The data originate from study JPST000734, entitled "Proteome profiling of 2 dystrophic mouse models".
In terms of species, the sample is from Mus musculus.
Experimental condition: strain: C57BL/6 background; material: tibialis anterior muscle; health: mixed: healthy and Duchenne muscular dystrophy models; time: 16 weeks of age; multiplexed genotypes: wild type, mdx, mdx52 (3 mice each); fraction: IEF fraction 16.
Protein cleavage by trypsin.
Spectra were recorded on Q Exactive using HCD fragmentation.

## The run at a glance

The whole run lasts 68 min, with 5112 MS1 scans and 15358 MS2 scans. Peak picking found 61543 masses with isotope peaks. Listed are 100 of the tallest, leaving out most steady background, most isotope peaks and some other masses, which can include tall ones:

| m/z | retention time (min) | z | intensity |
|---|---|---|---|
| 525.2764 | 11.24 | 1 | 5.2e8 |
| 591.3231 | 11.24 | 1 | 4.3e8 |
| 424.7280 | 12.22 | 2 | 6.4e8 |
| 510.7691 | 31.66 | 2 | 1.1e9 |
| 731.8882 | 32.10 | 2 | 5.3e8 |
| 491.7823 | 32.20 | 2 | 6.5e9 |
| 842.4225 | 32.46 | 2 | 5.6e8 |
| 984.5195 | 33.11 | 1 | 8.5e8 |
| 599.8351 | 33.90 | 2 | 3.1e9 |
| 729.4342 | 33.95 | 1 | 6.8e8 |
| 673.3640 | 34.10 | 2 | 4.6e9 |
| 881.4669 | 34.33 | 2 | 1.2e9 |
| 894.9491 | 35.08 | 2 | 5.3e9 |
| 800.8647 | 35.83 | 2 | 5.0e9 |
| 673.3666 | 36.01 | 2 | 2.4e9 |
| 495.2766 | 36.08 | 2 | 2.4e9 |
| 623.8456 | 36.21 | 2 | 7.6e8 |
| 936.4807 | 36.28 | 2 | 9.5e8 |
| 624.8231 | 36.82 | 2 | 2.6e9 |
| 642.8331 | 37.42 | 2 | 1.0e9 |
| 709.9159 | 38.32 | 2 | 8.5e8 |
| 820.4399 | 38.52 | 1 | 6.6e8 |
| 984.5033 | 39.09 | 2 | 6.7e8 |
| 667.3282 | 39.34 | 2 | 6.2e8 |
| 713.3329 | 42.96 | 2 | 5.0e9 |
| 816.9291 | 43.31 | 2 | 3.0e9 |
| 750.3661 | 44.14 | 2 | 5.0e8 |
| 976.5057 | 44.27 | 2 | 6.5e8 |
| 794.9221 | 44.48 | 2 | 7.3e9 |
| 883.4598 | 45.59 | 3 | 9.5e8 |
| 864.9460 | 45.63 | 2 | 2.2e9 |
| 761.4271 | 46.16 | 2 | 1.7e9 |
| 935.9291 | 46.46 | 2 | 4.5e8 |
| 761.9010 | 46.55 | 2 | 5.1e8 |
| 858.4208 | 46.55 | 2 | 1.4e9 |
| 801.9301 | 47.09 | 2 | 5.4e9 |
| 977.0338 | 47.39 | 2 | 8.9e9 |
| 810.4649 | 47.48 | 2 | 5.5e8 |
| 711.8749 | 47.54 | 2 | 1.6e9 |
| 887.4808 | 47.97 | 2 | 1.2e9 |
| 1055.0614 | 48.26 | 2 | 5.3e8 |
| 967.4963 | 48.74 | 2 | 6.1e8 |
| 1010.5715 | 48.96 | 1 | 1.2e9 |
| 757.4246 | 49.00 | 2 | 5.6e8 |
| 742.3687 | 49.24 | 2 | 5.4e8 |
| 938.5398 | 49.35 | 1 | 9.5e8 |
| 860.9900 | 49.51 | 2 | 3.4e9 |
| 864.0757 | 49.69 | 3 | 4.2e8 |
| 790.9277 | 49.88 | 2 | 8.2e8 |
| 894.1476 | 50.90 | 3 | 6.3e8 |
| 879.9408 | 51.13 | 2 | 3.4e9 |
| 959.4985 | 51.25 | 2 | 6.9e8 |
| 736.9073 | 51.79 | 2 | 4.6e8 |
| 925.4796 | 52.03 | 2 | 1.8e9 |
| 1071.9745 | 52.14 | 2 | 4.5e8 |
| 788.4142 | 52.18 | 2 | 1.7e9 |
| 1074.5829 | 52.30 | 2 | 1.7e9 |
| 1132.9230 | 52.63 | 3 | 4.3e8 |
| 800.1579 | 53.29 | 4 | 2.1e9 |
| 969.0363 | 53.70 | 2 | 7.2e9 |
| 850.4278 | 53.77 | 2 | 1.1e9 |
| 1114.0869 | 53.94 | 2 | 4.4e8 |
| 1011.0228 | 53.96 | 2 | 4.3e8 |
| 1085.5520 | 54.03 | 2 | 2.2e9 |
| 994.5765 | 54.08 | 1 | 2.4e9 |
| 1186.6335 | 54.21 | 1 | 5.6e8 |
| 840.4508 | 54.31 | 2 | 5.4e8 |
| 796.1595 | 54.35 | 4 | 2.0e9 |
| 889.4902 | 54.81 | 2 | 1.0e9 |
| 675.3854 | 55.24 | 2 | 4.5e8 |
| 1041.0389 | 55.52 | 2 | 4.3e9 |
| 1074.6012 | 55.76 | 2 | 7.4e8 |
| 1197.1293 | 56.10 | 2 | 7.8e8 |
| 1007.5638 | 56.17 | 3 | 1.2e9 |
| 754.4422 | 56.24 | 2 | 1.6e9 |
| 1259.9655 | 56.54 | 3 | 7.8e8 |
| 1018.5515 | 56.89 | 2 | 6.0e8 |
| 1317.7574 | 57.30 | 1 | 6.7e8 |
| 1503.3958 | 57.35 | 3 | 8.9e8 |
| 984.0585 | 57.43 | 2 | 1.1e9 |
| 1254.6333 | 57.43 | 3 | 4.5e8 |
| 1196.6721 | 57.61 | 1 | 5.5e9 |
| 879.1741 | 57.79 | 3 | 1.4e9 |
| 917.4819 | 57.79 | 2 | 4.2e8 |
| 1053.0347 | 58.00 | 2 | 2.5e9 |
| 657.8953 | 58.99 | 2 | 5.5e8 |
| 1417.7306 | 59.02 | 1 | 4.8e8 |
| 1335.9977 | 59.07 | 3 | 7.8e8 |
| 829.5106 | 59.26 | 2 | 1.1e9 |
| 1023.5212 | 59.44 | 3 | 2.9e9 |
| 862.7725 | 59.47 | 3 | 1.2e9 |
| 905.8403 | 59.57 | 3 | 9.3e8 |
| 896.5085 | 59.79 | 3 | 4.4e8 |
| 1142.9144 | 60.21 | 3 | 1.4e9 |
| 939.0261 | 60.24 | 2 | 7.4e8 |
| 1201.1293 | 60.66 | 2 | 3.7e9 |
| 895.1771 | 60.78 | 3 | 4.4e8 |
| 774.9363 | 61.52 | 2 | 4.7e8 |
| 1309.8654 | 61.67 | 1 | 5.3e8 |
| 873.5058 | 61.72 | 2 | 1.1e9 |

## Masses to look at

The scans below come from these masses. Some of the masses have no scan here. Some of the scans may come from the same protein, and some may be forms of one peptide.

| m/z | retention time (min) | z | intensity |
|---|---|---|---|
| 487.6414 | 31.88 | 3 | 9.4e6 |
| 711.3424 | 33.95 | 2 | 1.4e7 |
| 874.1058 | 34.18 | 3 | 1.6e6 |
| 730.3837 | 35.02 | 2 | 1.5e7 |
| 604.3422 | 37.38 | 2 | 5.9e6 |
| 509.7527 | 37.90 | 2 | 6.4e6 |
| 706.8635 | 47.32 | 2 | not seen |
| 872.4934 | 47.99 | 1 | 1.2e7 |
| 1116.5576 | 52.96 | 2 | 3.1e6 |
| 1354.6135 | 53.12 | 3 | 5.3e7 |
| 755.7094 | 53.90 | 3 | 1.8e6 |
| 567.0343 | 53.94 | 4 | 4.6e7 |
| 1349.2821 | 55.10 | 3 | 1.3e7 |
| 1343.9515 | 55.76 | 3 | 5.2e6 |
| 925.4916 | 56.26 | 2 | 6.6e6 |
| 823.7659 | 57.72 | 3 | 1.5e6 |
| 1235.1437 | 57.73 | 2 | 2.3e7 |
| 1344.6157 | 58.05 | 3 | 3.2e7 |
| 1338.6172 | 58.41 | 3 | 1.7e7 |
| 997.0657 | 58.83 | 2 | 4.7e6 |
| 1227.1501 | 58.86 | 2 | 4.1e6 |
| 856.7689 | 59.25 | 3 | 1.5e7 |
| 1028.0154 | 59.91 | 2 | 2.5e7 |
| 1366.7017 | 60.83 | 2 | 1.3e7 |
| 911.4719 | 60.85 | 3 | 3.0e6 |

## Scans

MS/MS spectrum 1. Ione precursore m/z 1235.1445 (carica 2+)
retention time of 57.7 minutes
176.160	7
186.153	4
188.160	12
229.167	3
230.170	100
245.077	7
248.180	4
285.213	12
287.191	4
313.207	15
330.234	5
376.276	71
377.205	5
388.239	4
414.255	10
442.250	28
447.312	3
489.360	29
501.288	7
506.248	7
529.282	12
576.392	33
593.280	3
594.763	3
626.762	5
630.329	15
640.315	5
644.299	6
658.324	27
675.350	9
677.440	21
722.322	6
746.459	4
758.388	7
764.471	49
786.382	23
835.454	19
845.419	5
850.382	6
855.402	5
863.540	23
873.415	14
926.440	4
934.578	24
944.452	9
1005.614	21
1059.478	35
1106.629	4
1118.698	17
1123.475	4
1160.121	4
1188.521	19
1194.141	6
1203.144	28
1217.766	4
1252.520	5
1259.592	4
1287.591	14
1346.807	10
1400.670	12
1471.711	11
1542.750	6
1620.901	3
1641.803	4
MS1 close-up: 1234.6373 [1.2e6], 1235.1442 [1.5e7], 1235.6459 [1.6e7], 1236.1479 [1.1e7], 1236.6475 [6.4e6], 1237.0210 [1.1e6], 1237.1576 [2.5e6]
Possible identities:
1) (+229.16)-M(+15.99)ESEQSADEVLAAVSTSLK(+229.16) [secure]
Marked peaks: 230.170 -> cleaved tag, 376.276 -> y1, 377.205 -> b1, 442.250 -> b2-CH4SO, 489.360 -> y2, 506.248 -> b2, 529.282 -> b3-CH4SO, 576.392 -> y3, 593.280 -> b3, 658.324 -> b4-CH4SO, 677.440 -> y4, 722.322 -> b4, 746.459 -> y5-H2O, 764.471 -> y5, 786.382 -> b5-CH4SO, 850.382 -> b5, 863.540 -> y6, 873.415 -> b6-CH4SO, 934.578 -> y7, 944.452 -> b7-CH4SO, 1005.614 -> y8, 1059.478 -> b8-CH4SO, 1118.698 -> y9, 1123.475 -> b8, 1188.521 -> b9-CH4SO, 1203.144 -> parent-CH4SO^2+, 1217.766 -> y10, 1252.520 -> b9, 1287.591 -> b10-CH4SO, 1346.807 -> y11, 1400.670 -> b11-CH4SO, 1471.711 -> b12-CH4SO, 1542.750 -> b13-CH4SO

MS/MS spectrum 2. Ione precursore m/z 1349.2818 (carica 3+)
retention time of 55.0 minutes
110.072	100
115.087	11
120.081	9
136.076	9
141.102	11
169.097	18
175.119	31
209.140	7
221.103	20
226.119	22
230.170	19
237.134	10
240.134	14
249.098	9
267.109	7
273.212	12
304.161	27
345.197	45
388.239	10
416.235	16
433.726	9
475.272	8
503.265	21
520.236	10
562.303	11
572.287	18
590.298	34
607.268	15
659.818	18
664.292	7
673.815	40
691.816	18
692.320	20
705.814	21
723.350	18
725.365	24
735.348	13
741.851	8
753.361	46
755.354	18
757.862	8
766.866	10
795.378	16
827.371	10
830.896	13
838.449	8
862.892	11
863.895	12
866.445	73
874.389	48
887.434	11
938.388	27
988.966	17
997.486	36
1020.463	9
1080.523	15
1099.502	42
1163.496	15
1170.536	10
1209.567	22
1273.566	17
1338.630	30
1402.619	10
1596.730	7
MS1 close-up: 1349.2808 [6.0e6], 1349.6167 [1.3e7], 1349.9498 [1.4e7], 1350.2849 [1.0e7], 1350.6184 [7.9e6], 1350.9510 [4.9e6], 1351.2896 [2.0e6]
Possible identities:
1) (+229.16)-DASSYLMM(+15.99)EHVSGALSDLSFGEAPAAPQPSM(+15.99)SSEER [secure]
Marked peaks: 110.072 -> H immonium, 120.081 -> F immonium, 136.076 -> Y immonium, 141.102 -> AP-CO internal, 169.097 -> AP internal, 175.119 -> y1, 209.140 -> HV-CO internal, 226.119 -> PQ internal, 230.170 -> cleaved tag, 237.134 -> HV internal, 240.134 -> APA internal, 249.098 -> EH-H2O internal, 267.109 -> EH internal, 304.161 -> y2, 345.197 -> b1, 388.239 -> a2, 416.235 -> b2, 475.272 -> a3, 503.265 -> b3, 520.236 -> y4, 562.303 -> a4, 572.287 -> b4-H2O, 590.298 -> b4, 607.268 -> y5, 705.814 -> b10^2+, 725.365 -> a5, 735.348 -> b5-H2O, 753.361 -> b5, 755.354 -> b11^2+, 827.371 -> b13^2+, 838.449 -> a6, 862.892 -> b14^2+, 866.445 -> b6, 874.389 -> y8-CH4SO, 938.388 -> y8, 997.486 -> b7, 1020.463 -> b17^2+, 1080.523 -> b8-CH4SO, 1099.502 -> y10-CH4SO, 1163.496 -> y10, 1170.536 -> y11-CH4SO, 1209.567 -> b9-CH4SO, 1273.566 -> b9, 1338.630 -> y13-CH4SO, 1402.619 -> y13, 1596.730 -> b12

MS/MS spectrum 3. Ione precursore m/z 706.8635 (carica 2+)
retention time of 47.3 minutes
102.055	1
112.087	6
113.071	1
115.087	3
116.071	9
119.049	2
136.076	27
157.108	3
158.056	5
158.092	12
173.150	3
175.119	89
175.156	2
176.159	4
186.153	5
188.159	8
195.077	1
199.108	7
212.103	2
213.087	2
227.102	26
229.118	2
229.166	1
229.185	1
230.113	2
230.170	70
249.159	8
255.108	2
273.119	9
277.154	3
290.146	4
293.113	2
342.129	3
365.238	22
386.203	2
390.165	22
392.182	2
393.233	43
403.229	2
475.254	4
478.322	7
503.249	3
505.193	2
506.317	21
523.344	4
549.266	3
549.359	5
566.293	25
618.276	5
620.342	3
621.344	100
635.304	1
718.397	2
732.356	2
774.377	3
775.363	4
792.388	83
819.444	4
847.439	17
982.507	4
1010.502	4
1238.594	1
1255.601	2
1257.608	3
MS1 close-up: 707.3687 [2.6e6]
Possible identities:
1) (+229.16)-YLDPEYIDR [secure]
Marked peaks: 102.055 -> E immonium, 112.087 -> R-NH3 immonium, 136.076 -> Y immonium, 157.108 -> y1-H2O, 158.092 -> y1-NH3, 175.119 -> y1, 199.108 -> PE-CO internal, 213.087 -> DP internal, 227.102 -> PE internal, 229.118 -> LD internal, 230.170 -> cleaved tag, 249.159 -> YI-CO internal, 273.119 -> y2-NH3, 277.154 -> YI internal, 290.146 -> y2, 293.113 -> EY internal, 342.129 -> DPE internal, 365.238 -> a1, 386.203 -> y3-NH3, 390.165 -> PEY internal, 392.182 -> YID internal, 393.233 -> b1, 403.229 -> y3, 478.322 -> a2, 503.249 -> PEYI internal, 505.193 -> DPEY internal, 506.317 -> b2, 549.266 -> y4-NH3, 566.293 -> y4, 618.276 -> PEYID internal, 621.344 -> b3, 718.397 -> b4, 774.377 -> y6-H2O, 775.363 -> y6-NH3, 792.388 -> y6, 819.444 -> a5, 847.439 -> b5, 982.507 -> a6, 1010.502 -> b6

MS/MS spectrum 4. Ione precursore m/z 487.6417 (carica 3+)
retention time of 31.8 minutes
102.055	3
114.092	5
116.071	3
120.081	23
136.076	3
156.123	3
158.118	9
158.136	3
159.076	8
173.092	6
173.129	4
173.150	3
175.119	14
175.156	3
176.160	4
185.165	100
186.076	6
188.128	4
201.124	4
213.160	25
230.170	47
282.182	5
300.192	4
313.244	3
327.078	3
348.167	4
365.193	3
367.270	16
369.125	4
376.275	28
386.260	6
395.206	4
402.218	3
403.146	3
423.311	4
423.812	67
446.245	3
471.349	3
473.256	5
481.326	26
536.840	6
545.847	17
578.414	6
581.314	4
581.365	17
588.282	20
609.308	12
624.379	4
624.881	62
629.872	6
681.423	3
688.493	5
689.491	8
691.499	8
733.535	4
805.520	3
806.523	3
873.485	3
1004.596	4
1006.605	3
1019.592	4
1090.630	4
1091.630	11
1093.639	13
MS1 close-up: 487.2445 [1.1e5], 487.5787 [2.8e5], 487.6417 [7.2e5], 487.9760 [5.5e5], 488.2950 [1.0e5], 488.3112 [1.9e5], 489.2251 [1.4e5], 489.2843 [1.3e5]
Possible identities: none found

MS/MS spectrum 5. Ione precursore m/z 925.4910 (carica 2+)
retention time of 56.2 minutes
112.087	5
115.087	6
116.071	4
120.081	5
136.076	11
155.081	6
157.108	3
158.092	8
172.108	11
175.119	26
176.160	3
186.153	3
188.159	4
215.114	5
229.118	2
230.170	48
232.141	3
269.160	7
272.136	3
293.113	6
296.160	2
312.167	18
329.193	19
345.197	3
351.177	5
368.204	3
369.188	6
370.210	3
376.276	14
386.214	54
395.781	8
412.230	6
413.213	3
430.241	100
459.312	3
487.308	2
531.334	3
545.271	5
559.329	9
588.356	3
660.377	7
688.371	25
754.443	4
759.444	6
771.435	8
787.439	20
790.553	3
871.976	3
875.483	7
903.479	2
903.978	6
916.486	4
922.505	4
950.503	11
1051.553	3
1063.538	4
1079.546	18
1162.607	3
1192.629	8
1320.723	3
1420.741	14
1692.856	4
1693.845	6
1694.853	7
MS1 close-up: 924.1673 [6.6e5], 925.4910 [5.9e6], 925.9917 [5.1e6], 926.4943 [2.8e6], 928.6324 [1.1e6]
Possible identities:
1) (+229.16)-TK(+100.02)EVYELLDTPGR [probable]
Marked peaks: 112.087 -> R-NH3 immonium, 136.076 -> Y immonium, 155.081 -> PG internal, 157.108 -> y1-H2O, 158.092 -> y1-NH3, 175.119 -> y1, 215.114 -> y2-NH3, 229.118 -> EV internal, 230.170 -> cleaved tag, 232.141 -> y2, 293.113 -> YE internal, 312.167 -> y3-NH3, 329.193 -> y3, 412.230 -> y4-H2O, 413.213 -> y4-NH3, 430.241 -> y4, 531.334 -> a2, 545.271 -> y5, 559.329 -> b2, 660.377 -> a3, 688.371 -> b3, 759.444 -> a4, 771.435 -> y7, 787.439 -> b4, 916.486 -> parent-H2O^2+, 922.505 -> a5, 950.503 -> b5, 1051.553 -> a6, 1063.538 -> y9, 1079.546 -> b6, 1162.607 -> y10, 1192.629 -> b7, 1420.741 -> b9

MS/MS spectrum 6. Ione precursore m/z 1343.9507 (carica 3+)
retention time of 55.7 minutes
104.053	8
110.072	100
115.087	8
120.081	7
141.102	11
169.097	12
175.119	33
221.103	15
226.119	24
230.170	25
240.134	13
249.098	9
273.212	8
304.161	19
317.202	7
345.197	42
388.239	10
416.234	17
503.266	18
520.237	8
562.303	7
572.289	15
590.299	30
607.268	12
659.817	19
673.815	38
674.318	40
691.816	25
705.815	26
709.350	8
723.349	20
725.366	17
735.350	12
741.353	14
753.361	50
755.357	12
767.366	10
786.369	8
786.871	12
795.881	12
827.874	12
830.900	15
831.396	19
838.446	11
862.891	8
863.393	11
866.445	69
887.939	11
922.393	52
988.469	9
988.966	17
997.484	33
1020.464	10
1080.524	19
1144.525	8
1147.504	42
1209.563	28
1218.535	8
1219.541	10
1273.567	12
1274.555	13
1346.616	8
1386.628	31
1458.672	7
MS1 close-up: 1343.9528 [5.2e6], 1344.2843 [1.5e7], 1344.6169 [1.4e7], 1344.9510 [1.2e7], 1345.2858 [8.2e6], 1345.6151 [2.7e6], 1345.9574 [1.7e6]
Against scan 2, the neutral mass is about 15.99 Da lighter. The peaks in common include that scan's b10^2+, b11^2+, b14^2+, b17^2+, y1, y2, y4 and y5. Shifted by that mass: that scan's y8 to 922.393, y10 to 1147.504, y13 to 1386.628.
Possible identities:
1) (+229.16)-DASSYLMM(+15.99)EHVSGALSDLSFGEAPAAPQPSMSSEER [secure]
Marked peaks: 104.053 -> M immonium, 110.072 -> H immonium, 120.081 -> F immonium, 141.102 -> AP-CO internal, 169.097 -> AP internal, 175.119 -> y1, 226.119 -> PQ internal, 230.170 -> cleaved tag, 240.134 -> APA internal, 304.161 -> y2, 317.202 -> a1, 345.197 -> b1, 388.239 -> a2, 416.234 -> b2, 503.266 -> b3, 520.237 -> y4, 562.303 -> a4, 572.289 -> b4-H2O, 590.299 -> b4, 607.268 -> y5, 705.815 -> b10^2+, 725.366 -> a5, 735.350 -> b5-H2O, 753.361 -> b5, 755.357 -> b11^2+, 838.446 -> a6, 862.891 -> b14^2+, 863.393 -> b14^2+ isotope, 866.445 -> b6, 922.393 -> y8, 997.484 -> b7, 1020.464 -> b17^2+, 1080.524 -> b8-CH4SO, 1144.525 -> b8, 1147.504 -> y10, 1209.563 -> b9-CH4SO, 1218.535 -> y11, 1219.541 -> y11 isotope, 1273.567 -> b9, 1346.616 -> b10-CH4SO, 1386.628 -> y13

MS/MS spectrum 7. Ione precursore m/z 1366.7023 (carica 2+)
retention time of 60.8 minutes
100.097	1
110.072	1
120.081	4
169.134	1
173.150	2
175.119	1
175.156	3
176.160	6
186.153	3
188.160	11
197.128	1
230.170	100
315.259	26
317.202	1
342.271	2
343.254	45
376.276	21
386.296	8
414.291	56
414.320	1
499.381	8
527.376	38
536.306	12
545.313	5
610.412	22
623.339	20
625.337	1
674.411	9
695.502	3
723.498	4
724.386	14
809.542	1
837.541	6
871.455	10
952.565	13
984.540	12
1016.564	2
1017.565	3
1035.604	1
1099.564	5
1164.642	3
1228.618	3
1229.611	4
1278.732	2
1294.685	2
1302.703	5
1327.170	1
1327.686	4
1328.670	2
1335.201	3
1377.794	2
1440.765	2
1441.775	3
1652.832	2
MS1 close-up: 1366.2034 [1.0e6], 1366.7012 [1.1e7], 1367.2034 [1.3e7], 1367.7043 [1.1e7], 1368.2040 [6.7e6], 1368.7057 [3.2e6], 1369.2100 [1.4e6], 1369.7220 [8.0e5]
Possible identities:
1) (+229.16)-LALM(+15.99)LNDM(+15.99)ELVEDIFTSC(+57.02)K(+229.16) [secure]
Marked peaks: 120.081 -> F immonium, 230.170 -> cleaved tag, 315.259 -> a1, 343.254 -> b1, 376.276 -> y1, 386.296 -> a2, 414.291 -> b2, 499.381 -> a3, 527.376 -> b3, 536.306 -> y2, 610.412 -> b4-CH4SO, 623.339 -> y3, 674.411 -> b4, 723.498 -> b5-CH4SO, 724.386 -> y4, 837.541 -> b6-CH4SO, 871.455 -> y5, 952.565 -> b7-CH4SO, 984.540 -> y6, 1016.564 -> b7, 1099.564 -> y7, 1228.618 -> y8, 1229.611 -> y8 isotope, 1327.686 -> y9, 1440.765 -> y10, 1441.775 -> y10 isotope, 1652.832 -> y12-CH4SO

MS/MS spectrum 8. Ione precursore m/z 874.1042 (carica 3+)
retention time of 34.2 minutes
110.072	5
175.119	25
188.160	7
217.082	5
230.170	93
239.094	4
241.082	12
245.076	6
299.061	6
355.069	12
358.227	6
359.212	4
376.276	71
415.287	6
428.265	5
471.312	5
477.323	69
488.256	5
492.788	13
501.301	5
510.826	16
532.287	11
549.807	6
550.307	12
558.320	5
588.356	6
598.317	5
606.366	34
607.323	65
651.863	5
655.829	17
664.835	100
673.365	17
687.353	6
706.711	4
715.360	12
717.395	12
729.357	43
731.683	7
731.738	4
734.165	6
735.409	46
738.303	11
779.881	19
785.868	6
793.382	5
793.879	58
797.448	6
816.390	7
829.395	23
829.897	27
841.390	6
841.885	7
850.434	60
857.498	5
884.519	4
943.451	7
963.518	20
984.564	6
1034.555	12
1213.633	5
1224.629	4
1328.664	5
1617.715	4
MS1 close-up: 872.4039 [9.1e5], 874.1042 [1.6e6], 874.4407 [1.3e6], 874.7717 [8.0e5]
Possible identities:
1) (+229.16)-ARPETVTNDDEEALDEETK(+229.16) [secure]
Marked peaks: 217.082 -> DE-CO internal, 230.170 -> cleaved tag, 245.076 -> DE internal, 376.276 -> y1, 477.323 -> y2, 492.788 -> b7^2+, 549.807 -> b8^2+, 588.356 -> y3-H2O, 598.317 -> b9-H2O^2+, 606.366 -> y3, 607.323 -> b9^2+, 655.829 -> b10-H2O^2+, 664.835 -> b10^2+, 717.395 -> y4-H2O, 729.357 -> b11^2+, 735.409 -> y4, 793.879 -> b12^2+, 829.395 -> b13^2+, 829.897 -> b13^2+ isotope, 850.434 -> y5, 943.451 -> b15^2+, 963.518 -> y6, 984.564 -> b7, 1034.555 -> y7, 1213.633 -> b9, 1328.664 -> b10

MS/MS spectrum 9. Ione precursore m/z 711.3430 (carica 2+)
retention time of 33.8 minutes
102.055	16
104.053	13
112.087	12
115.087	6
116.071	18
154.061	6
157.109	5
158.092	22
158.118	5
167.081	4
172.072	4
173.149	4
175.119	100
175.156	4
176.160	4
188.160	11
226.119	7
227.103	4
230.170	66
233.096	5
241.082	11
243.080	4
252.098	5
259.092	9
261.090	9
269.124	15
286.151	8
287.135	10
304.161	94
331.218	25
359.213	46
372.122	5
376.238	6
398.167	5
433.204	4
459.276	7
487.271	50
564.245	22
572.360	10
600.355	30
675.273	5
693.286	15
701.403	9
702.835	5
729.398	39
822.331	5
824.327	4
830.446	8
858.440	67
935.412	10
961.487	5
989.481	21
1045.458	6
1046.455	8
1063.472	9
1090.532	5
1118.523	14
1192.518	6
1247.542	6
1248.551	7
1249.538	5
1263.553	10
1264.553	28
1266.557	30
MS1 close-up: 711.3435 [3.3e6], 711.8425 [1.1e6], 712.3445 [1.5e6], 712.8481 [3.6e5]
Possible identities:
1) (+229.16)-EQLEEMEER [secure]
Marked peaks: 102.055 -> E immonium, 104.053 -> M immonium, 112.087 -> R-NH3 immonium, 157.109 -> y1-H2O, 158.092 -> y1-NH3, 175.119 -> y1, 230.170 -> cleaved tag, 233.096 -> EM-CO internal, 241.082 -> EE-H2O internal, 243.080 -> EM-H2O internal, 259.092 -> EE internal, 261.090 -> EM internal, 286.151 -> y2-H2O, 287.135 -> y2-NH3, 304.161 -> y2, 331.218 -> a1, 359.213 -> b1, 433.204 -> y3, 459.276 -> a2, 487.271 -> b2, 564.245 -> y4, 572.360 -> a3, 600.355 -> b3, 675.273 -> y5-H2O, 693.286 -> y5, 701.403 -> a4, 702.835 -> parent-NH3^2+, 729.398 -> b4, 822.331 -> y6, 830.446 -> a5, 858.440 -> b5, 935.412 -> y7, 961.487 -> a6, 989.481 -> b6, 1045.458 -> y8-H2O, 1046.455 -> y8-H2O isotope, 1063.472 -> y8, 1090.532 -> a7, 1118.523 -> b7

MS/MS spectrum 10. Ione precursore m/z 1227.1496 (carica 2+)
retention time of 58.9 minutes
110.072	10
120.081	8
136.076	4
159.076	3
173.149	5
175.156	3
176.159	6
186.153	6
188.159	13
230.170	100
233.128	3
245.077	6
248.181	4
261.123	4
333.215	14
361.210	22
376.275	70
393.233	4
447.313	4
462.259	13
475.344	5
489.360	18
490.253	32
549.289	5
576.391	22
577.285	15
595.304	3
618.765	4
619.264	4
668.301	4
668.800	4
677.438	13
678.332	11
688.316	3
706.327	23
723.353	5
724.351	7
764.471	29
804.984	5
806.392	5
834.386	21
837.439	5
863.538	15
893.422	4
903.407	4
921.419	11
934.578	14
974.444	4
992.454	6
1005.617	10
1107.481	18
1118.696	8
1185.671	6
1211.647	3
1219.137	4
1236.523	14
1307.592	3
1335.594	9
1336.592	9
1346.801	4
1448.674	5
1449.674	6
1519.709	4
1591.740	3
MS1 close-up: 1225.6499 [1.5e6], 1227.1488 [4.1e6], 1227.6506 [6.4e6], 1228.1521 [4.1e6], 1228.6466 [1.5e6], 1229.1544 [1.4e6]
Relative to scan 1, this peptide measures about 15.99 Da lighter. The peaks in common include that scan's y3, y4, y5, y6, y7, y8, y9 and y11. Shifted by that mass: that scan's b1 to 361.210, b2 to 490.253, b3 to 577.285, b4 to 706.327, b5 to 834.386.
Possible identities:
1) (+229.16)-MESEQSADEVLAAVSTSLK(+229.16) [secure]
Marked peaks: 159.076 -> SA internal, 230.170 -> cleaved tag, 245.077 -> DE internal, 333.215 -> a1, 361.210 -> b1, 376.275 -> y1, 462.259 -> a2, 489.360 -> y2, 490.253 -> b2, 549.289 -> a3, 576.391 -> y3, 577.285 -> b3, 677.438 -> y4, 678.332 -> a4, 688.316 -> b4-H2O, 706.327 -> b4, 764.471 -> y5, 806.392 -> a5, 834.386 -> b5, 863.538 -> y6, 893.422 -> a6, 903.407 -> b6-H2O, 921.419 -> b6, 934.578 -> y7, 974.444 -> b7-H2O, 992.454 -> b7, 1005.617 -> y8, 1107.481 -> b8, 1118.696 -> y9, 1236.523 -> b9, 1307.592 -> a10, 1335.594 -> b10, 1336.592 -> b10 isotope, 1346.801 -> y11, 1448.674 -> b11, 1449.674 -> b11 isotope, 1519.709 -> b12

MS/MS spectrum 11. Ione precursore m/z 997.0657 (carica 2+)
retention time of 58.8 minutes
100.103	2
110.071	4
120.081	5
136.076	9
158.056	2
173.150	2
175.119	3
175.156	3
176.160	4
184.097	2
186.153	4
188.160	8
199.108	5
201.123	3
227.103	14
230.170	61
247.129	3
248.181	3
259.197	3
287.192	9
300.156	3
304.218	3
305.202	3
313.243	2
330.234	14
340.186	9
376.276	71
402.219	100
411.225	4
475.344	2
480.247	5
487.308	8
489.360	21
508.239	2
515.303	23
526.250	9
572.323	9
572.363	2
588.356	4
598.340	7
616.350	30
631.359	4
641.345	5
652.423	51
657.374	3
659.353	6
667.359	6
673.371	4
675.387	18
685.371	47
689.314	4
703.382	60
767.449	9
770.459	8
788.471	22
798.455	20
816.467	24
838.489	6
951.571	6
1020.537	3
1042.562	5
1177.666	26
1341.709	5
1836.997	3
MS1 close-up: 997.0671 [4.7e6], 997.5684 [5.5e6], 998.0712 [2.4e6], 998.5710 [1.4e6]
Possible identities:
1) (+229.16)-GDITSIPELADYIK(+229.16) [secure]
Marked peaks: 136.076 -> Y immonium, 199.108 -> PE-CO internal, 201.123 -> SI internal, 227.103 -> PE internal, 230.170 -> cleaved tag, 259.197 -> a1, 287.192 -> b1, 300.156 -> LAD internal, 340.186 -> IPE internal, 376.276 -> y1, 402.219 -> b2, 411.225 -> PELA internal, 487.308 -> a3, 489.360 -> y2, 515.303 -> b3, 526.250 -> PELAD internal, 588.356 -> a4, 598.340 -> b4-H2O, 616.350 -> b4, 652.423 -> y3, 675.387 -> a5, 685.371 -> b5-H2O, 689.314 -> PELADY internal, 703.382 -> b5, 767.449 -> y4, 788.471 -> a6, 798.455 -> b6-H2O, 816.467 -> b6, 838.489 -> y5, 951.571 -> y6, 1042.562 -> b8, 1177.666 -> y8, 1341.709 -> b11

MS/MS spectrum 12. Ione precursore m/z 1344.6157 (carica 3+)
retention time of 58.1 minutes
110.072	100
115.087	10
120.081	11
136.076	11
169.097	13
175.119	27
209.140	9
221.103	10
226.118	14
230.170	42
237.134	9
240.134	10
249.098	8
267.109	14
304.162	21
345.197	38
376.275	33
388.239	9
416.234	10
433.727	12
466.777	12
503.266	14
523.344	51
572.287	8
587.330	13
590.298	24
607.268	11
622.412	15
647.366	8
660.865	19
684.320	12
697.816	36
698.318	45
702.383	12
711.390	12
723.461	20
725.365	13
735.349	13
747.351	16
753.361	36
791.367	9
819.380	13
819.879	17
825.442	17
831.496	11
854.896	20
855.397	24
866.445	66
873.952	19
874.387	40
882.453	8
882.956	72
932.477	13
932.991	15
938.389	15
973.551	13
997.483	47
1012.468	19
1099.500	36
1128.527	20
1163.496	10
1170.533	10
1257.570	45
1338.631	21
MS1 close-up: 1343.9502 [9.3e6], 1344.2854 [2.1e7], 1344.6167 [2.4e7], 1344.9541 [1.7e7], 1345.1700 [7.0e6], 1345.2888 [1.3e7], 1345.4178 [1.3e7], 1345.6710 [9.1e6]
Possible identities:
1) (+229.16)-DASSYLMMEHVSGALSDLSFGEAPAAPQPSM(+15.99)SSEER via the M+2 peak [probable]
2) (+229.16)-DASSYLMMEHVSGALSDLSFGEAPAAPQP(+15.99)SMSSEER via the M+2 peak [outside chance]
Marked peaks, taking the likeliest candidate: 110.072 -> H immonium, 120.081 -> F immonium, 136.076 -> Y immonium, 169.097 -> AP internal, 175.119 -> y1, 209.140 -> HV-CO internal, 226.118 -> PQ internal, 230.170 -> cleaved tag, 237.134 -> HV internal, 240.134 -> APA internal, 249.098 -> EH-H2O internal, 267.109 -> EH internal, 304.162 -> y2, 345.197 -> b1, 388.239 -> a2, 416.234 -> b2, 503.266 -> b3, 572.287 -> b4-H2O, 590.298 -> b4, 607.268 -> y5, 697.816 -> b10^2+, 698.318 -> b10^2+ isotope, 725.365 -> a5, 735.349 -> b5-H2O, 747.351 -> b11^2+, 753.361 -> b5, 819.380 -> b13^2+, 819.879 -> b13^2+ isotope, 854.896 -> b14^2+, 855.397 -> b14^2+ isotope, 866.445 -> b6, 874.387 -> y8-CH4SO, 938.389 -> y8, 997.483 -> b7, 1012.468 -> b17^2+, 1099.500 -> y10-CH4SO, 1128.527 -> b8, 1163.496 -> y10, 1170.533 -> y11-CH4SO, 1257.570 -> b9, 1338.631 -> y13-CH4SO

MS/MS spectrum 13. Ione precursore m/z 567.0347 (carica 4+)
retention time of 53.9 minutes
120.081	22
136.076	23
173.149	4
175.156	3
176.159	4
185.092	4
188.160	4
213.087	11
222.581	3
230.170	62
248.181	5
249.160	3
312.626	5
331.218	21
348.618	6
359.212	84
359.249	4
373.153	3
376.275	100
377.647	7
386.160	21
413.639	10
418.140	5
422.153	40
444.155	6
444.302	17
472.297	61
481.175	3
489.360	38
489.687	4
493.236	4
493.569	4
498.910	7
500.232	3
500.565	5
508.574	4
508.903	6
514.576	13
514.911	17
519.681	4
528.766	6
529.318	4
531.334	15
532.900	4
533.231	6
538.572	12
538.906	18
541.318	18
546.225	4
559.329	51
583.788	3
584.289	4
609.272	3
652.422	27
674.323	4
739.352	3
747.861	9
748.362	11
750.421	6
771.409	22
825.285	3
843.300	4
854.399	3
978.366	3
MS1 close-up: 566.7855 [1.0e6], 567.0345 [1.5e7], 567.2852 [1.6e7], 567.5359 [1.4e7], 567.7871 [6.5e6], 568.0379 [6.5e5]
Possible identities:
1) (+229.16)-ELSPDFYQPGPDYIK(+229.16), carrying a calcium ion in place of two protons (+37.947 Da) at an undetermined site [probable]
Marked peaks: 120.081 -> F immonium, 136.076 -> Y immonium, 185.092 -> SP internal, 213.087 -> PD internal, 230.170 -> cleaved tag, 331.218 -> a1, 359.212 -> b1, 359.249 -> y1-NH3, 376.275 -> y1, 444.302 -> a2, 472.297 -> b2, 489.360 -> y2, 528.766 -> y7^2+, 531.334 -> a3, 541.318 -> b3-H2O, 559.329 -> b3, 583.788 -> y8-H2O^2+, 584.289 -> y8-H2O^2+ isotope, 652.422 -> y3, 674.323 -> y9^2+, 739.352 -> y10-NH3^2+, 747.861 -> y10^2+, 748.362 -> y10^2+ isotope, 771.409 -> b5

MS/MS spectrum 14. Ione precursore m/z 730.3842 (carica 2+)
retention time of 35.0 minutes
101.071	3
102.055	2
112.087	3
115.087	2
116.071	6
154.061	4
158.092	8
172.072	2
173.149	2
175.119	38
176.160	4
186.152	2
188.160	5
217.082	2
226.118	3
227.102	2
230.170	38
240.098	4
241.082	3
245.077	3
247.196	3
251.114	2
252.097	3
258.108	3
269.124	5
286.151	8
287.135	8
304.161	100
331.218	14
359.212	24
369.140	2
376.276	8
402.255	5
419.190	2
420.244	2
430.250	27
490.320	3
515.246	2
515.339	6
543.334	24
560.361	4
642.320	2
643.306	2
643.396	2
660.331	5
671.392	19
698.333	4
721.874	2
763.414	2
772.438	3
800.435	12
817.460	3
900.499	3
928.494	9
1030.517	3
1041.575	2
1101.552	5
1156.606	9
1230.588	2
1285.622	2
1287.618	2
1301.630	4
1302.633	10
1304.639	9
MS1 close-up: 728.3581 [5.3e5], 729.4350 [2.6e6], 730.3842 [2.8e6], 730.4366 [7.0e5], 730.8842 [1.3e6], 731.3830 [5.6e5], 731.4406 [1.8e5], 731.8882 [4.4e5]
Possible identities:
1) (+229.16)-EALQEQLDER [secure]
Marked peaks: 101.071 -> Q immonium, 102.055 -> E immonium, 112.087 -> R-NH3 immonium, 158.092 -> y1-NH3, 175.119 -> y1, 217.082 -> DE-CO internal, 230.170 -> cleaved tag, 240.098 -> QE-H2O internal, 245.077 -> DE internal, 258.108 -> QE internal, 286.151 -> y2-H2O, 287.135 -> y2-NH3, 304.161 -> y2, 331.218 -> a1, 359.212 -> b1, 402.255 -> a2, 419.190 -> y3, 430.250 -> b2, 515.246 -> y4-NH3, 515.339 -> a3, 543.334 -> b3, 642.320 -> y5-H2O, 643.306 -> y5-NH3, 643.396 -> a4, 660.331 -> y5, 671.392 -> b4, 721.874 -> parent-NH3^2+, 772.438 -> a5, 800.435 -> b5, 900.499 -> a6, 928.494 -> b6, 1030.517 -> y8, 1041.575 -> b7, 1101.552 -> y9, 1156.606 -> b8

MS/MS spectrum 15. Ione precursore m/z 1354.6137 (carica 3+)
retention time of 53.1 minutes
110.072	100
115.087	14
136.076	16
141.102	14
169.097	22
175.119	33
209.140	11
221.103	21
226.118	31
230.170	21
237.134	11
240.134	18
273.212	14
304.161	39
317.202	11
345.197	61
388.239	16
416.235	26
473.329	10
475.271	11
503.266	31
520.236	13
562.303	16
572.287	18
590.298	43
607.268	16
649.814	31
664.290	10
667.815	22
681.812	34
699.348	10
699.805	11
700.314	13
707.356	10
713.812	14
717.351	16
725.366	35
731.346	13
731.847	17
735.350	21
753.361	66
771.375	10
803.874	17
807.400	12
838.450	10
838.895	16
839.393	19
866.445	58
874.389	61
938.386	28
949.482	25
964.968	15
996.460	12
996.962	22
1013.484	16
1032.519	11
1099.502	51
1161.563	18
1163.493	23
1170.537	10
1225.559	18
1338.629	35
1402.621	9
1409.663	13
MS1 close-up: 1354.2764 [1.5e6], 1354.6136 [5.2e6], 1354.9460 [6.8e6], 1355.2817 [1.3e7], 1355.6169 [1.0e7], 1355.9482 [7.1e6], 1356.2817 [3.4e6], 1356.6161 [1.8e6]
Possible identities:
1) (+229.16)-DASSYLMM(+31.99)EHVSGALSDLSFGEAPAAPQPSM(+15.99)SSEER [outside chance]
2) (+229.16)-DASSYLM(+31.99)MEHVSGALSDLSFGEAPAAPQPSM(+15.99)SSEER [outside chance]
Marked peaks, taking the likeliest candidate: 110.072 -> H immonium, 136.076 -> Y immonium, 141.102 -> AP-CO internal, 169.097 -> AP internal, 175.119 -> y1, 209.140 -> HV-CO internal, 226.118 -> PQ internal, 230.170 -> cleaved tag, 237.134 -> HV internal, 240.134 -> APA internal, 304.161 -> y2, 317.202 -> a1, 345.197 -> b1, 388.239 -> a2, 416.235 -> b2, 475.271 -> a3, 503.266 -> b3, 520.236 -> y4, 562.303 -> a4, 572.287 -> b4-H2O, 590.298 -> b4, 607.268 -> y5, 713.812 -> b10^2+, 725.366 -> a5, 735.350 -> b5-H2O, 753.361 -> b5, 838.450 -> a6, 866.445 -> b6, 874.389 -> y8-CH4SO, 938.386 -> y8, 1099.502 -> y10-CH4SO, 1163.493 -> y10, 1170.537 -> y11-CH4SO, 1225.559 -> y24^2+, 1338.629 -> y13-CH4SO, 1402.621 -> y13, 1409.663 -> y14-CH4SO

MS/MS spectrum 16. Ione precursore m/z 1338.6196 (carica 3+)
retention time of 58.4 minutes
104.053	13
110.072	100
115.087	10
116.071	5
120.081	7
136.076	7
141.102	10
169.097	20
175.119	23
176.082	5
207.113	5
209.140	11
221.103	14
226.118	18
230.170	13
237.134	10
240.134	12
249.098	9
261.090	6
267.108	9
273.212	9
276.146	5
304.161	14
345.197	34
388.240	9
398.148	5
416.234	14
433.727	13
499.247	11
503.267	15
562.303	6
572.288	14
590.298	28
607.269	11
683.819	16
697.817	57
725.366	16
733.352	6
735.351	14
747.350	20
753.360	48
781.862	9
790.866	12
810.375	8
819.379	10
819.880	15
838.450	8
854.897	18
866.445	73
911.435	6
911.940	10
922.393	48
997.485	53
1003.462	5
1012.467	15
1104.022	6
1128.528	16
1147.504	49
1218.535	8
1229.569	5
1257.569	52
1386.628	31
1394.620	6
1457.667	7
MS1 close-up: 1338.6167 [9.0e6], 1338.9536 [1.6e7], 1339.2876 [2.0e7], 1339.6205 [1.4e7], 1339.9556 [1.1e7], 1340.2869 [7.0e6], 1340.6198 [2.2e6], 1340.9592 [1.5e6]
Against scan 6, this peptide measures about 15.99 Da lighter. The peaks in common include scan 6's b7, y1, y2, y5, y8, y10, y11 and y13. Shifted by that mass, divided by the ion's charge: that scan's b8 to 1128.528, b9 to 1257.569, b10^2+ to 697.817, b11^2+ to 747.350, b14^2+ to 854.897.
Possible identities:
1) (+229.16)-DASSYLMMEHVSGALSDLSFGEAPAAPQPSMSSEER [secure]
Marked peaks: 104.053 -> M immonium, 110.072 -> H immonium, 120.081 -> F immonium, 136.076 -> Y immonium, 141.102 -> AP-CO internal, 169.097 -> AP internal, 175.119 -> y1, 209.140 -> HV-CO internal, 226.118 -> PQ internal, 230.170 -> cleaved tag, 237.134 -> HV internal, 240.134 -> APA internal, 249.098 -> EH-H2O internal, 261.090 -> ME internal, 267.108 -> EH internal, 304.161 -> y2, 345.197 -> b1, 388.240 -> a2, 398.148 -> MEH internal, 416.234 -> b2, 503.267 -> b3, 562.303 -> a4, 572.288 -> b4-H2O, 590.298 -> b4, 607.269 -> y5, 697.817 -> b10^2+, 725.366 -> a5, 735.351 -> b5-H2O, 747.350 -> b11^2+, 753.360 -> b5, 781.862 -> b12-H2O^2+, 790.866 -> b12^2+, 810.375 -> b13-H2O^2+, 819.379 -> b13^2+, 819.880 -> b13^2+ isotope, 838.450 -> a6, 854.897 -> b14^2+, 866.445 -> b6, 911.435 -> b15^2+, 911.940 -> b15^2+ isotope, 922.393 -> y8, 997.485 -> b7, 1003.462 -> b17-H2O^2+, 1012.467 -> b17^2+, 1128.528 -> b8, 1147.504 -> y10, 1218.535 -> y11, 1229.569 -> a9, 1257.569 -> b9, 1386.628 -> y13, 1394.620 -> b10, 1457.667 -> y14

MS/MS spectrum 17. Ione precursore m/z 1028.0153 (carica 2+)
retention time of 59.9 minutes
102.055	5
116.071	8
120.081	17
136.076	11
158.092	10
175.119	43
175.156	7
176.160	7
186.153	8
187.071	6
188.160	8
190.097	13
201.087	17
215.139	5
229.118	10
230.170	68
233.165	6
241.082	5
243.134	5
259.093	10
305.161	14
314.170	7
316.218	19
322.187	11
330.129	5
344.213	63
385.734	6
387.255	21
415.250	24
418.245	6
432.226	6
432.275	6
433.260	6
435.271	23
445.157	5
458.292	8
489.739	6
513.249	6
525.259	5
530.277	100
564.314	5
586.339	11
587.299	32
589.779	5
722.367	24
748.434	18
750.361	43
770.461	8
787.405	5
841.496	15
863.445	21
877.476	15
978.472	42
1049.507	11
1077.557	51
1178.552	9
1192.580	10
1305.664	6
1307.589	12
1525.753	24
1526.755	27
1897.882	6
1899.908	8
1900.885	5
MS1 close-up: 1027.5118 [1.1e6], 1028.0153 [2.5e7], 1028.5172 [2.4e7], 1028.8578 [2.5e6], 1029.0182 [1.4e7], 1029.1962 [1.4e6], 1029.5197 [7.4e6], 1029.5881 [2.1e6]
Possible identities:
1) (+229.16)-NADGYIDAEELAEIFR [secure]
Marked peaks: 102.055 -> E immonium, 120.081 -> F immonium, 136.076 -> Y immonium, 158.092 -> y1-NH3, 175.119 -> y1, 187.071 -> AD internal, 201.087 -> AE internal, 215.139 -> EL-CO internal, 229.118 -> ID internal, 230.170 -> cleaved tag, 241.082 -> EE-H2O internal, 243.134 -> EL internal, 259.093 -> EE internal, 305.161 -> y2-NH3, 314.170 -> ELA internal, 316.218 -> a1, 322.187 -> y2, 330.129 -> AEE internal, 344.213 -> b1, 387.255 -> a2, 415.250 -> b2, 418.245 -> y3-NH3, 435.271 -> y3, 445.157 -> DAEE internal, 513.249 -> b3-NH3, 530.277 -> b3, 564.314 -> y4, 587.299 -> b4, 722.367 -> a5, 748.434 -> y6, 750.361 -> b5, 863.445 -> b6, 877.476 -> y7, 978.472 -> b7, 1049.507 -> b8, 1077.557 -> y9, 1178.552 -> b9, 1192.580 -> y10, 1305.664 -> y11, 1307.589 -> b10, 1525.753 -> y13, 1526.755 -> y13 isotope

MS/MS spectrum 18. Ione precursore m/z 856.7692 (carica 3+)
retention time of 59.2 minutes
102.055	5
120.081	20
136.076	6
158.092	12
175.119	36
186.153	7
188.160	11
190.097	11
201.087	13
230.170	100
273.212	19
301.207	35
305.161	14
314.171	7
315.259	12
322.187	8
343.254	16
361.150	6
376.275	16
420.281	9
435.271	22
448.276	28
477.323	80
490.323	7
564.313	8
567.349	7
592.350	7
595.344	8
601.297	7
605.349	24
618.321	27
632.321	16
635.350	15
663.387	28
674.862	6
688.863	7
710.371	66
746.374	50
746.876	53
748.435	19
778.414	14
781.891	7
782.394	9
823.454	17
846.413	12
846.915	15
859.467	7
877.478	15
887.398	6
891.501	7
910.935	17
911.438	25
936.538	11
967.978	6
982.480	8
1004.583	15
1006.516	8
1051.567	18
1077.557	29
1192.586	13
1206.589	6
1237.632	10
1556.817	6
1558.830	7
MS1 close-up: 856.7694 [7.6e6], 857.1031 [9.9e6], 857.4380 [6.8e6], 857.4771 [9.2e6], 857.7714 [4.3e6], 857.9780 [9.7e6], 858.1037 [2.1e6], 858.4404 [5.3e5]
Compared with scan 17, this peptide measures about 513.27 Da heavier. Shared peaks include scan 17's y1, y2, y3, y4, y6, y7, y9 and y10.
Possible identities:
1) (+229.16)-IFDRNAD(-18.01)GYIDAEELAEIFR [favoured]
Marked peaks: 102.055 -> E immonium, 120.081 -> F immonium, 136.076 -> Y immonium, 158.092 -> y1-NH3, 175.119 -> y1, 230.170 -> cleaved tag, 305.161 -> y2-NH3, 314.171 -> ELA internal, 315.259 -> a1, 322.187 -> y2, 343.254 -> b1, 435.271 -> y3, 490.323 -> b2, 564.313 -> y4, 605.349 -> b3, 618.321 -> y5-NH3, 632.321 -> b9^2+, 635.350 -> y5, 688.863 -> b10^2+, 746.374 -> b11^2+, 746.876 -> b11^2+ isotope, 748.435 -> y6, 781.891 -> b12^2+, 782.394 -> b12^2+ isotope, 846.413 -> b13^2+, 846.915 -> b13^2+ isotope, 859.467 -> y7-H2O, 877.478 -> y7, 910.935 -> b14^2+, 911.438 -> b14^2+ isotope, 982.480 -> y17^2+, 1006.516 -> y8, 1077.557 -> y9, 1192.586 -> y10

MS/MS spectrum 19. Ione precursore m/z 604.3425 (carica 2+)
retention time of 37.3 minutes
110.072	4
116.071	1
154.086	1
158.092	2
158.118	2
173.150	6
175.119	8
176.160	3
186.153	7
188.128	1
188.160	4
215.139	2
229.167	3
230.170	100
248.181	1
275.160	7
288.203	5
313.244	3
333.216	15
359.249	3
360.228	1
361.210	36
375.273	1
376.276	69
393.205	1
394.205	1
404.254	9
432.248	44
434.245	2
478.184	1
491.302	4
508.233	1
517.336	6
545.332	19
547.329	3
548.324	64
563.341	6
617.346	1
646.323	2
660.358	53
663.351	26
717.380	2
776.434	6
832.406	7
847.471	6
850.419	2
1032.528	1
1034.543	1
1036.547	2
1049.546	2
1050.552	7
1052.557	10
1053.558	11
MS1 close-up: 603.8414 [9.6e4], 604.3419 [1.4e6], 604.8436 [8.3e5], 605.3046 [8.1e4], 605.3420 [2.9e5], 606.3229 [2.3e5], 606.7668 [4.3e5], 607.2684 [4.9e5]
Possible identities:
1) (+229.16)-MALDGDK(+229.16) [secure]
Marked peaks: 230.170 -> cleaved tag, 333.216 -> a1, 359.249 -> y1-NH3, 361.210 -> b1, 376.276 -> y1, 404.254 -> a2, 432.248 -> b2, 491.302 -> y2, 517.336 -> a3, 545.332 -> b3, 548.324 -> y3, 646.323 -> y4-NH3, 660.358 -> b4, 663.351 -> y4, 717.380 -> b5, 776.434 -> y5, 832.406 -> b6, 847.471 -> y6

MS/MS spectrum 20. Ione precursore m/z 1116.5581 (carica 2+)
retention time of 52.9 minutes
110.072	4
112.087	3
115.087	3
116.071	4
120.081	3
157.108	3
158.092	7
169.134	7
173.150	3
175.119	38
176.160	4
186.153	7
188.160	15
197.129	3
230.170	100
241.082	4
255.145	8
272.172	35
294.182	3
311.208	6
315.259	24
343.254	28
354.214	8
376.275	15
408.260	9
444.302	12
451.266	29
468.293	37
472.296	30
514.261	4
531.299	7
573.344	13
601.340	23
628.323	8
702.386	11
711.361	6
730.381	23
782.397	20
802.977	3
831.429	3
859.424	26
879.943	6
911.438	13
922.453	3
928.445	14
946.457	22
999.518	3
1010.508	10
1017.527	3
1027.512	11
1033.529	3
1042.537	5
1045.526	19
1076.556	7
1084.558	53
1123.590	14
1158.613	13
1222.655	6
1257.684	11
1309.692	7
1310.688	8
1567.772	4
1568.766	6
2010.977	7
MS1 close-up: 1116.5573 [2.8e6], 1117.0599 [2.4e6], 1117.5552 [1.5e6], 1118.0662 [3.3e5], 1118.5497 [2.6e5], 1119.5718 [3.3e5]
Possible identities:
1) (+229.16)-LEEEESVLVEAM(+15.99)C(+57.02)PPVR [secure]
Marked peaks: 112.087 -> R-NH3 immonium, 157.108 -> y1-H2O, 158.092 -> y1-NH3, 169.134 -> PV-CO internal, 175.119 -> y1, 197.129 -> PV internal, 230.170 -> cleaved tag, 294.182 -> PPV internal, 315.259 -> a1, 343.254 -> b1, 354.214 -> y3-NH3, 444.302 -> a2, 451.266 -> y4-NH3, 468.293 -> y4, 472.296 -> b2, 573.344 -> a3, 601.340 -> b3, 628.323 -> y5, 702.386 -> a4, 711.361 -> y6-CH4SO, 730.381 -> b4, 782.397 -> y7-CH4SO, 831.429 -> a5, 859.424 -> b5, 911.438 -> y8-CH4SO, 928.445 -> b6-H2O, 946.457 -> b6, 1010.508 -> y9-CH4SO, 1017.527 -> a7, 1027.512 -> b7-H2O, 1045.526 -> b7, 1084.558 -> parent-CH4SO^2+, 1123.590 -> y10-CH4SO, 1158.613 -> b8, 1222.655 -> y11-CH4SO, 1257.684 -> b9, 1309.692 -> y12-CH4SO, 1310.688 -> y12-CH4SO isotope, 1567.772 -> y14-CH4SO, 1568.766 -> y14-CH4SO isotope

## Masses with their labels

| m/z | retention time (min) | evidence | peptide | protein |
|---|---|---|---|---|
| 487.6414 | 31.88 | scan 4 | unlabelled | - |
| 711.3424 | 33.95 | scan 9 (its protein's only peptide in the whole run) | (+229.16)-EQLEEMEER | Sync (rests on one peptide) |
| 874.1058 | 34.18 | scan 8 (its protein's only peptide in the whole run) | (+229.16)-ARPETVTNDDEEALDEETK(+229.16) | Rbm25 (rests on one peptide) |
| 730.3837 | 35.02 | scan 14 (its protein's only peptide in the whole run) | (+229.16)-EALQEQLDER | Golga4 (rests on one peptide) |
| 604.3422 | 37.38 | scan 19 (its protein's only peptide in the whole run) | (+229.16)-MALDGDK(+229.16) | Prr33 (rests on one peptide) |
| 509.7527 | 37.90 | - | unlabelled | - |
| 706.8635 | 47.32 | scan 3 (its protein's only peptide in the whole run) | (+229.16)-YLDPEYIDR | Dctn3 (rests on one peptide) |
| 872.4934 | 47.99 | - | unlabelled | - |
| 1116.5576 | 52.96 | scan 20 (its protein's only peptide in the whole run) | (+229.16)-LEEEESVLVEAM(+15.99)C(+57.02)PPVR | Carns1 (rests on one peptide) |
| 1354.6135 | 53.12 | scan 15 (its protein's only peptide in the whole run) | (+229.16)-DASSYLMM(+31.99)EHVSGALSDLSFGEAPAAPQPSM(+15.99)SSEER (only a guess) | Gyg1, if the peptide is right (rests on one peptide) |
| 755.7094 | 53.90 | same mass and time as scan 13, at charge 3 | (+229.16)-ELSPDFYQPGPDYIK(+229.16) with a calcium ion in place of two protons (+37.947 Da) (unlocalised) | Jph1 |
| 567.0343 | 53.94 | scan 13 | (+229.16)-ELSPDFYQPGPDYIK(+229.16), carrying a calcium ion in place of two protons (+37.947 Da) at an undetermined site | Jph1 |
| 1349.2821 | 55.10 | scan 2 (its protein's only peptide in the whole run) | (+229.16)-DASSYLMM(+15.99)EHVSGALSDLSFGEAPAAPQPSM(+15.99)SSEER | Gyg1 (rests on one peptide) |
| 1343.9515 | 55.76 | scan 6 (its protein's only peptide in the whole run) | (+229.16)-DASSYLMM(+15.99)EHVSGALSDLSFGEAPAAPQPSMSSEER | Gyg1 (rests on one peptide) |
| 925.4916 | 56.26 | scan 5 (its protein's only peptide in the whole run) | (+229.16)-TK(+100.02)EVYELLDTPGR | Paics (rests on one peptide) |
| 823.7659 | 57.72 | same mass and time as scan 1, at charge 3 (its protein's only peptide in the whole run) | (+229.16)-M(+15.99)ESEQSADEVLAAVSTSLK(+229.16) | Entpd1 (rests on one peptide) |
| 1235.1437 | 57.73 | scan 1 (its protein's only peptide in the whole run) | (+229.16)-M(+15.99)ESEQSADEVLAAVSTSLK(+229.16) | Entpd1 (rests on one peptide) |
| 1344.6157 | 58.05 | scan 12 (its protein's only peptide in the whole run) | (+229.16)-DASSYLMMEHVSGALSDLSFGEAPAAPQPSM(+15.99)SSEER via the M+2 peak (site uncertain) | Gyg1 (rests on one peptide) |
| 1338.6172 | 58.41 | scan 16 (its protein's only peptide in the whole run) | (+229.16)-DASSYLMMEHVSGALSDLSFGEAPAAPQPSMSSEER | Gyg1 (rests on one peptide) |
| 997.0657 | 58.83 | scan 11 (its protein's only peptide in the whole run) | (+229.16)-GDITSIPELADYIK(+229.16) | Fermt2 (rests on one peptide) |
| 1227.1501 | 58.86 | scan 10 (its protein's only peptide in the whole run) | (+229.16)-MESEQSADEVLAAVSTSLK(+229.16) | Entpd1 (rests on one peptide) |
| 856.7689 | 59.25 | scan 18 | (+229.16)-IFDRNAD(-18.01)GYIDAEELAEIFR (uncertain) | Tnnc2, if the peptide is right |
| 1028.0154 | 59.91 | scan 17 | (+229.16)-NADGYIDAEELAEIFR | Tnnc2 |
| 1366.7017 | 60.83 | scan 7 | (+229.16)-LALM(+15.99)LNDM(+15.99)ELVEDIFTSC(+57.02)K(+229.16) | Psmd2 |
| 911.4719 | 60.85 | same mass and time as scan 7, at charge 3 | (+229.16)-LALM(+15.99)LNDM(+15.99)ELVEDIFTSC(+57.02)K(+229.16) | Psmd2 |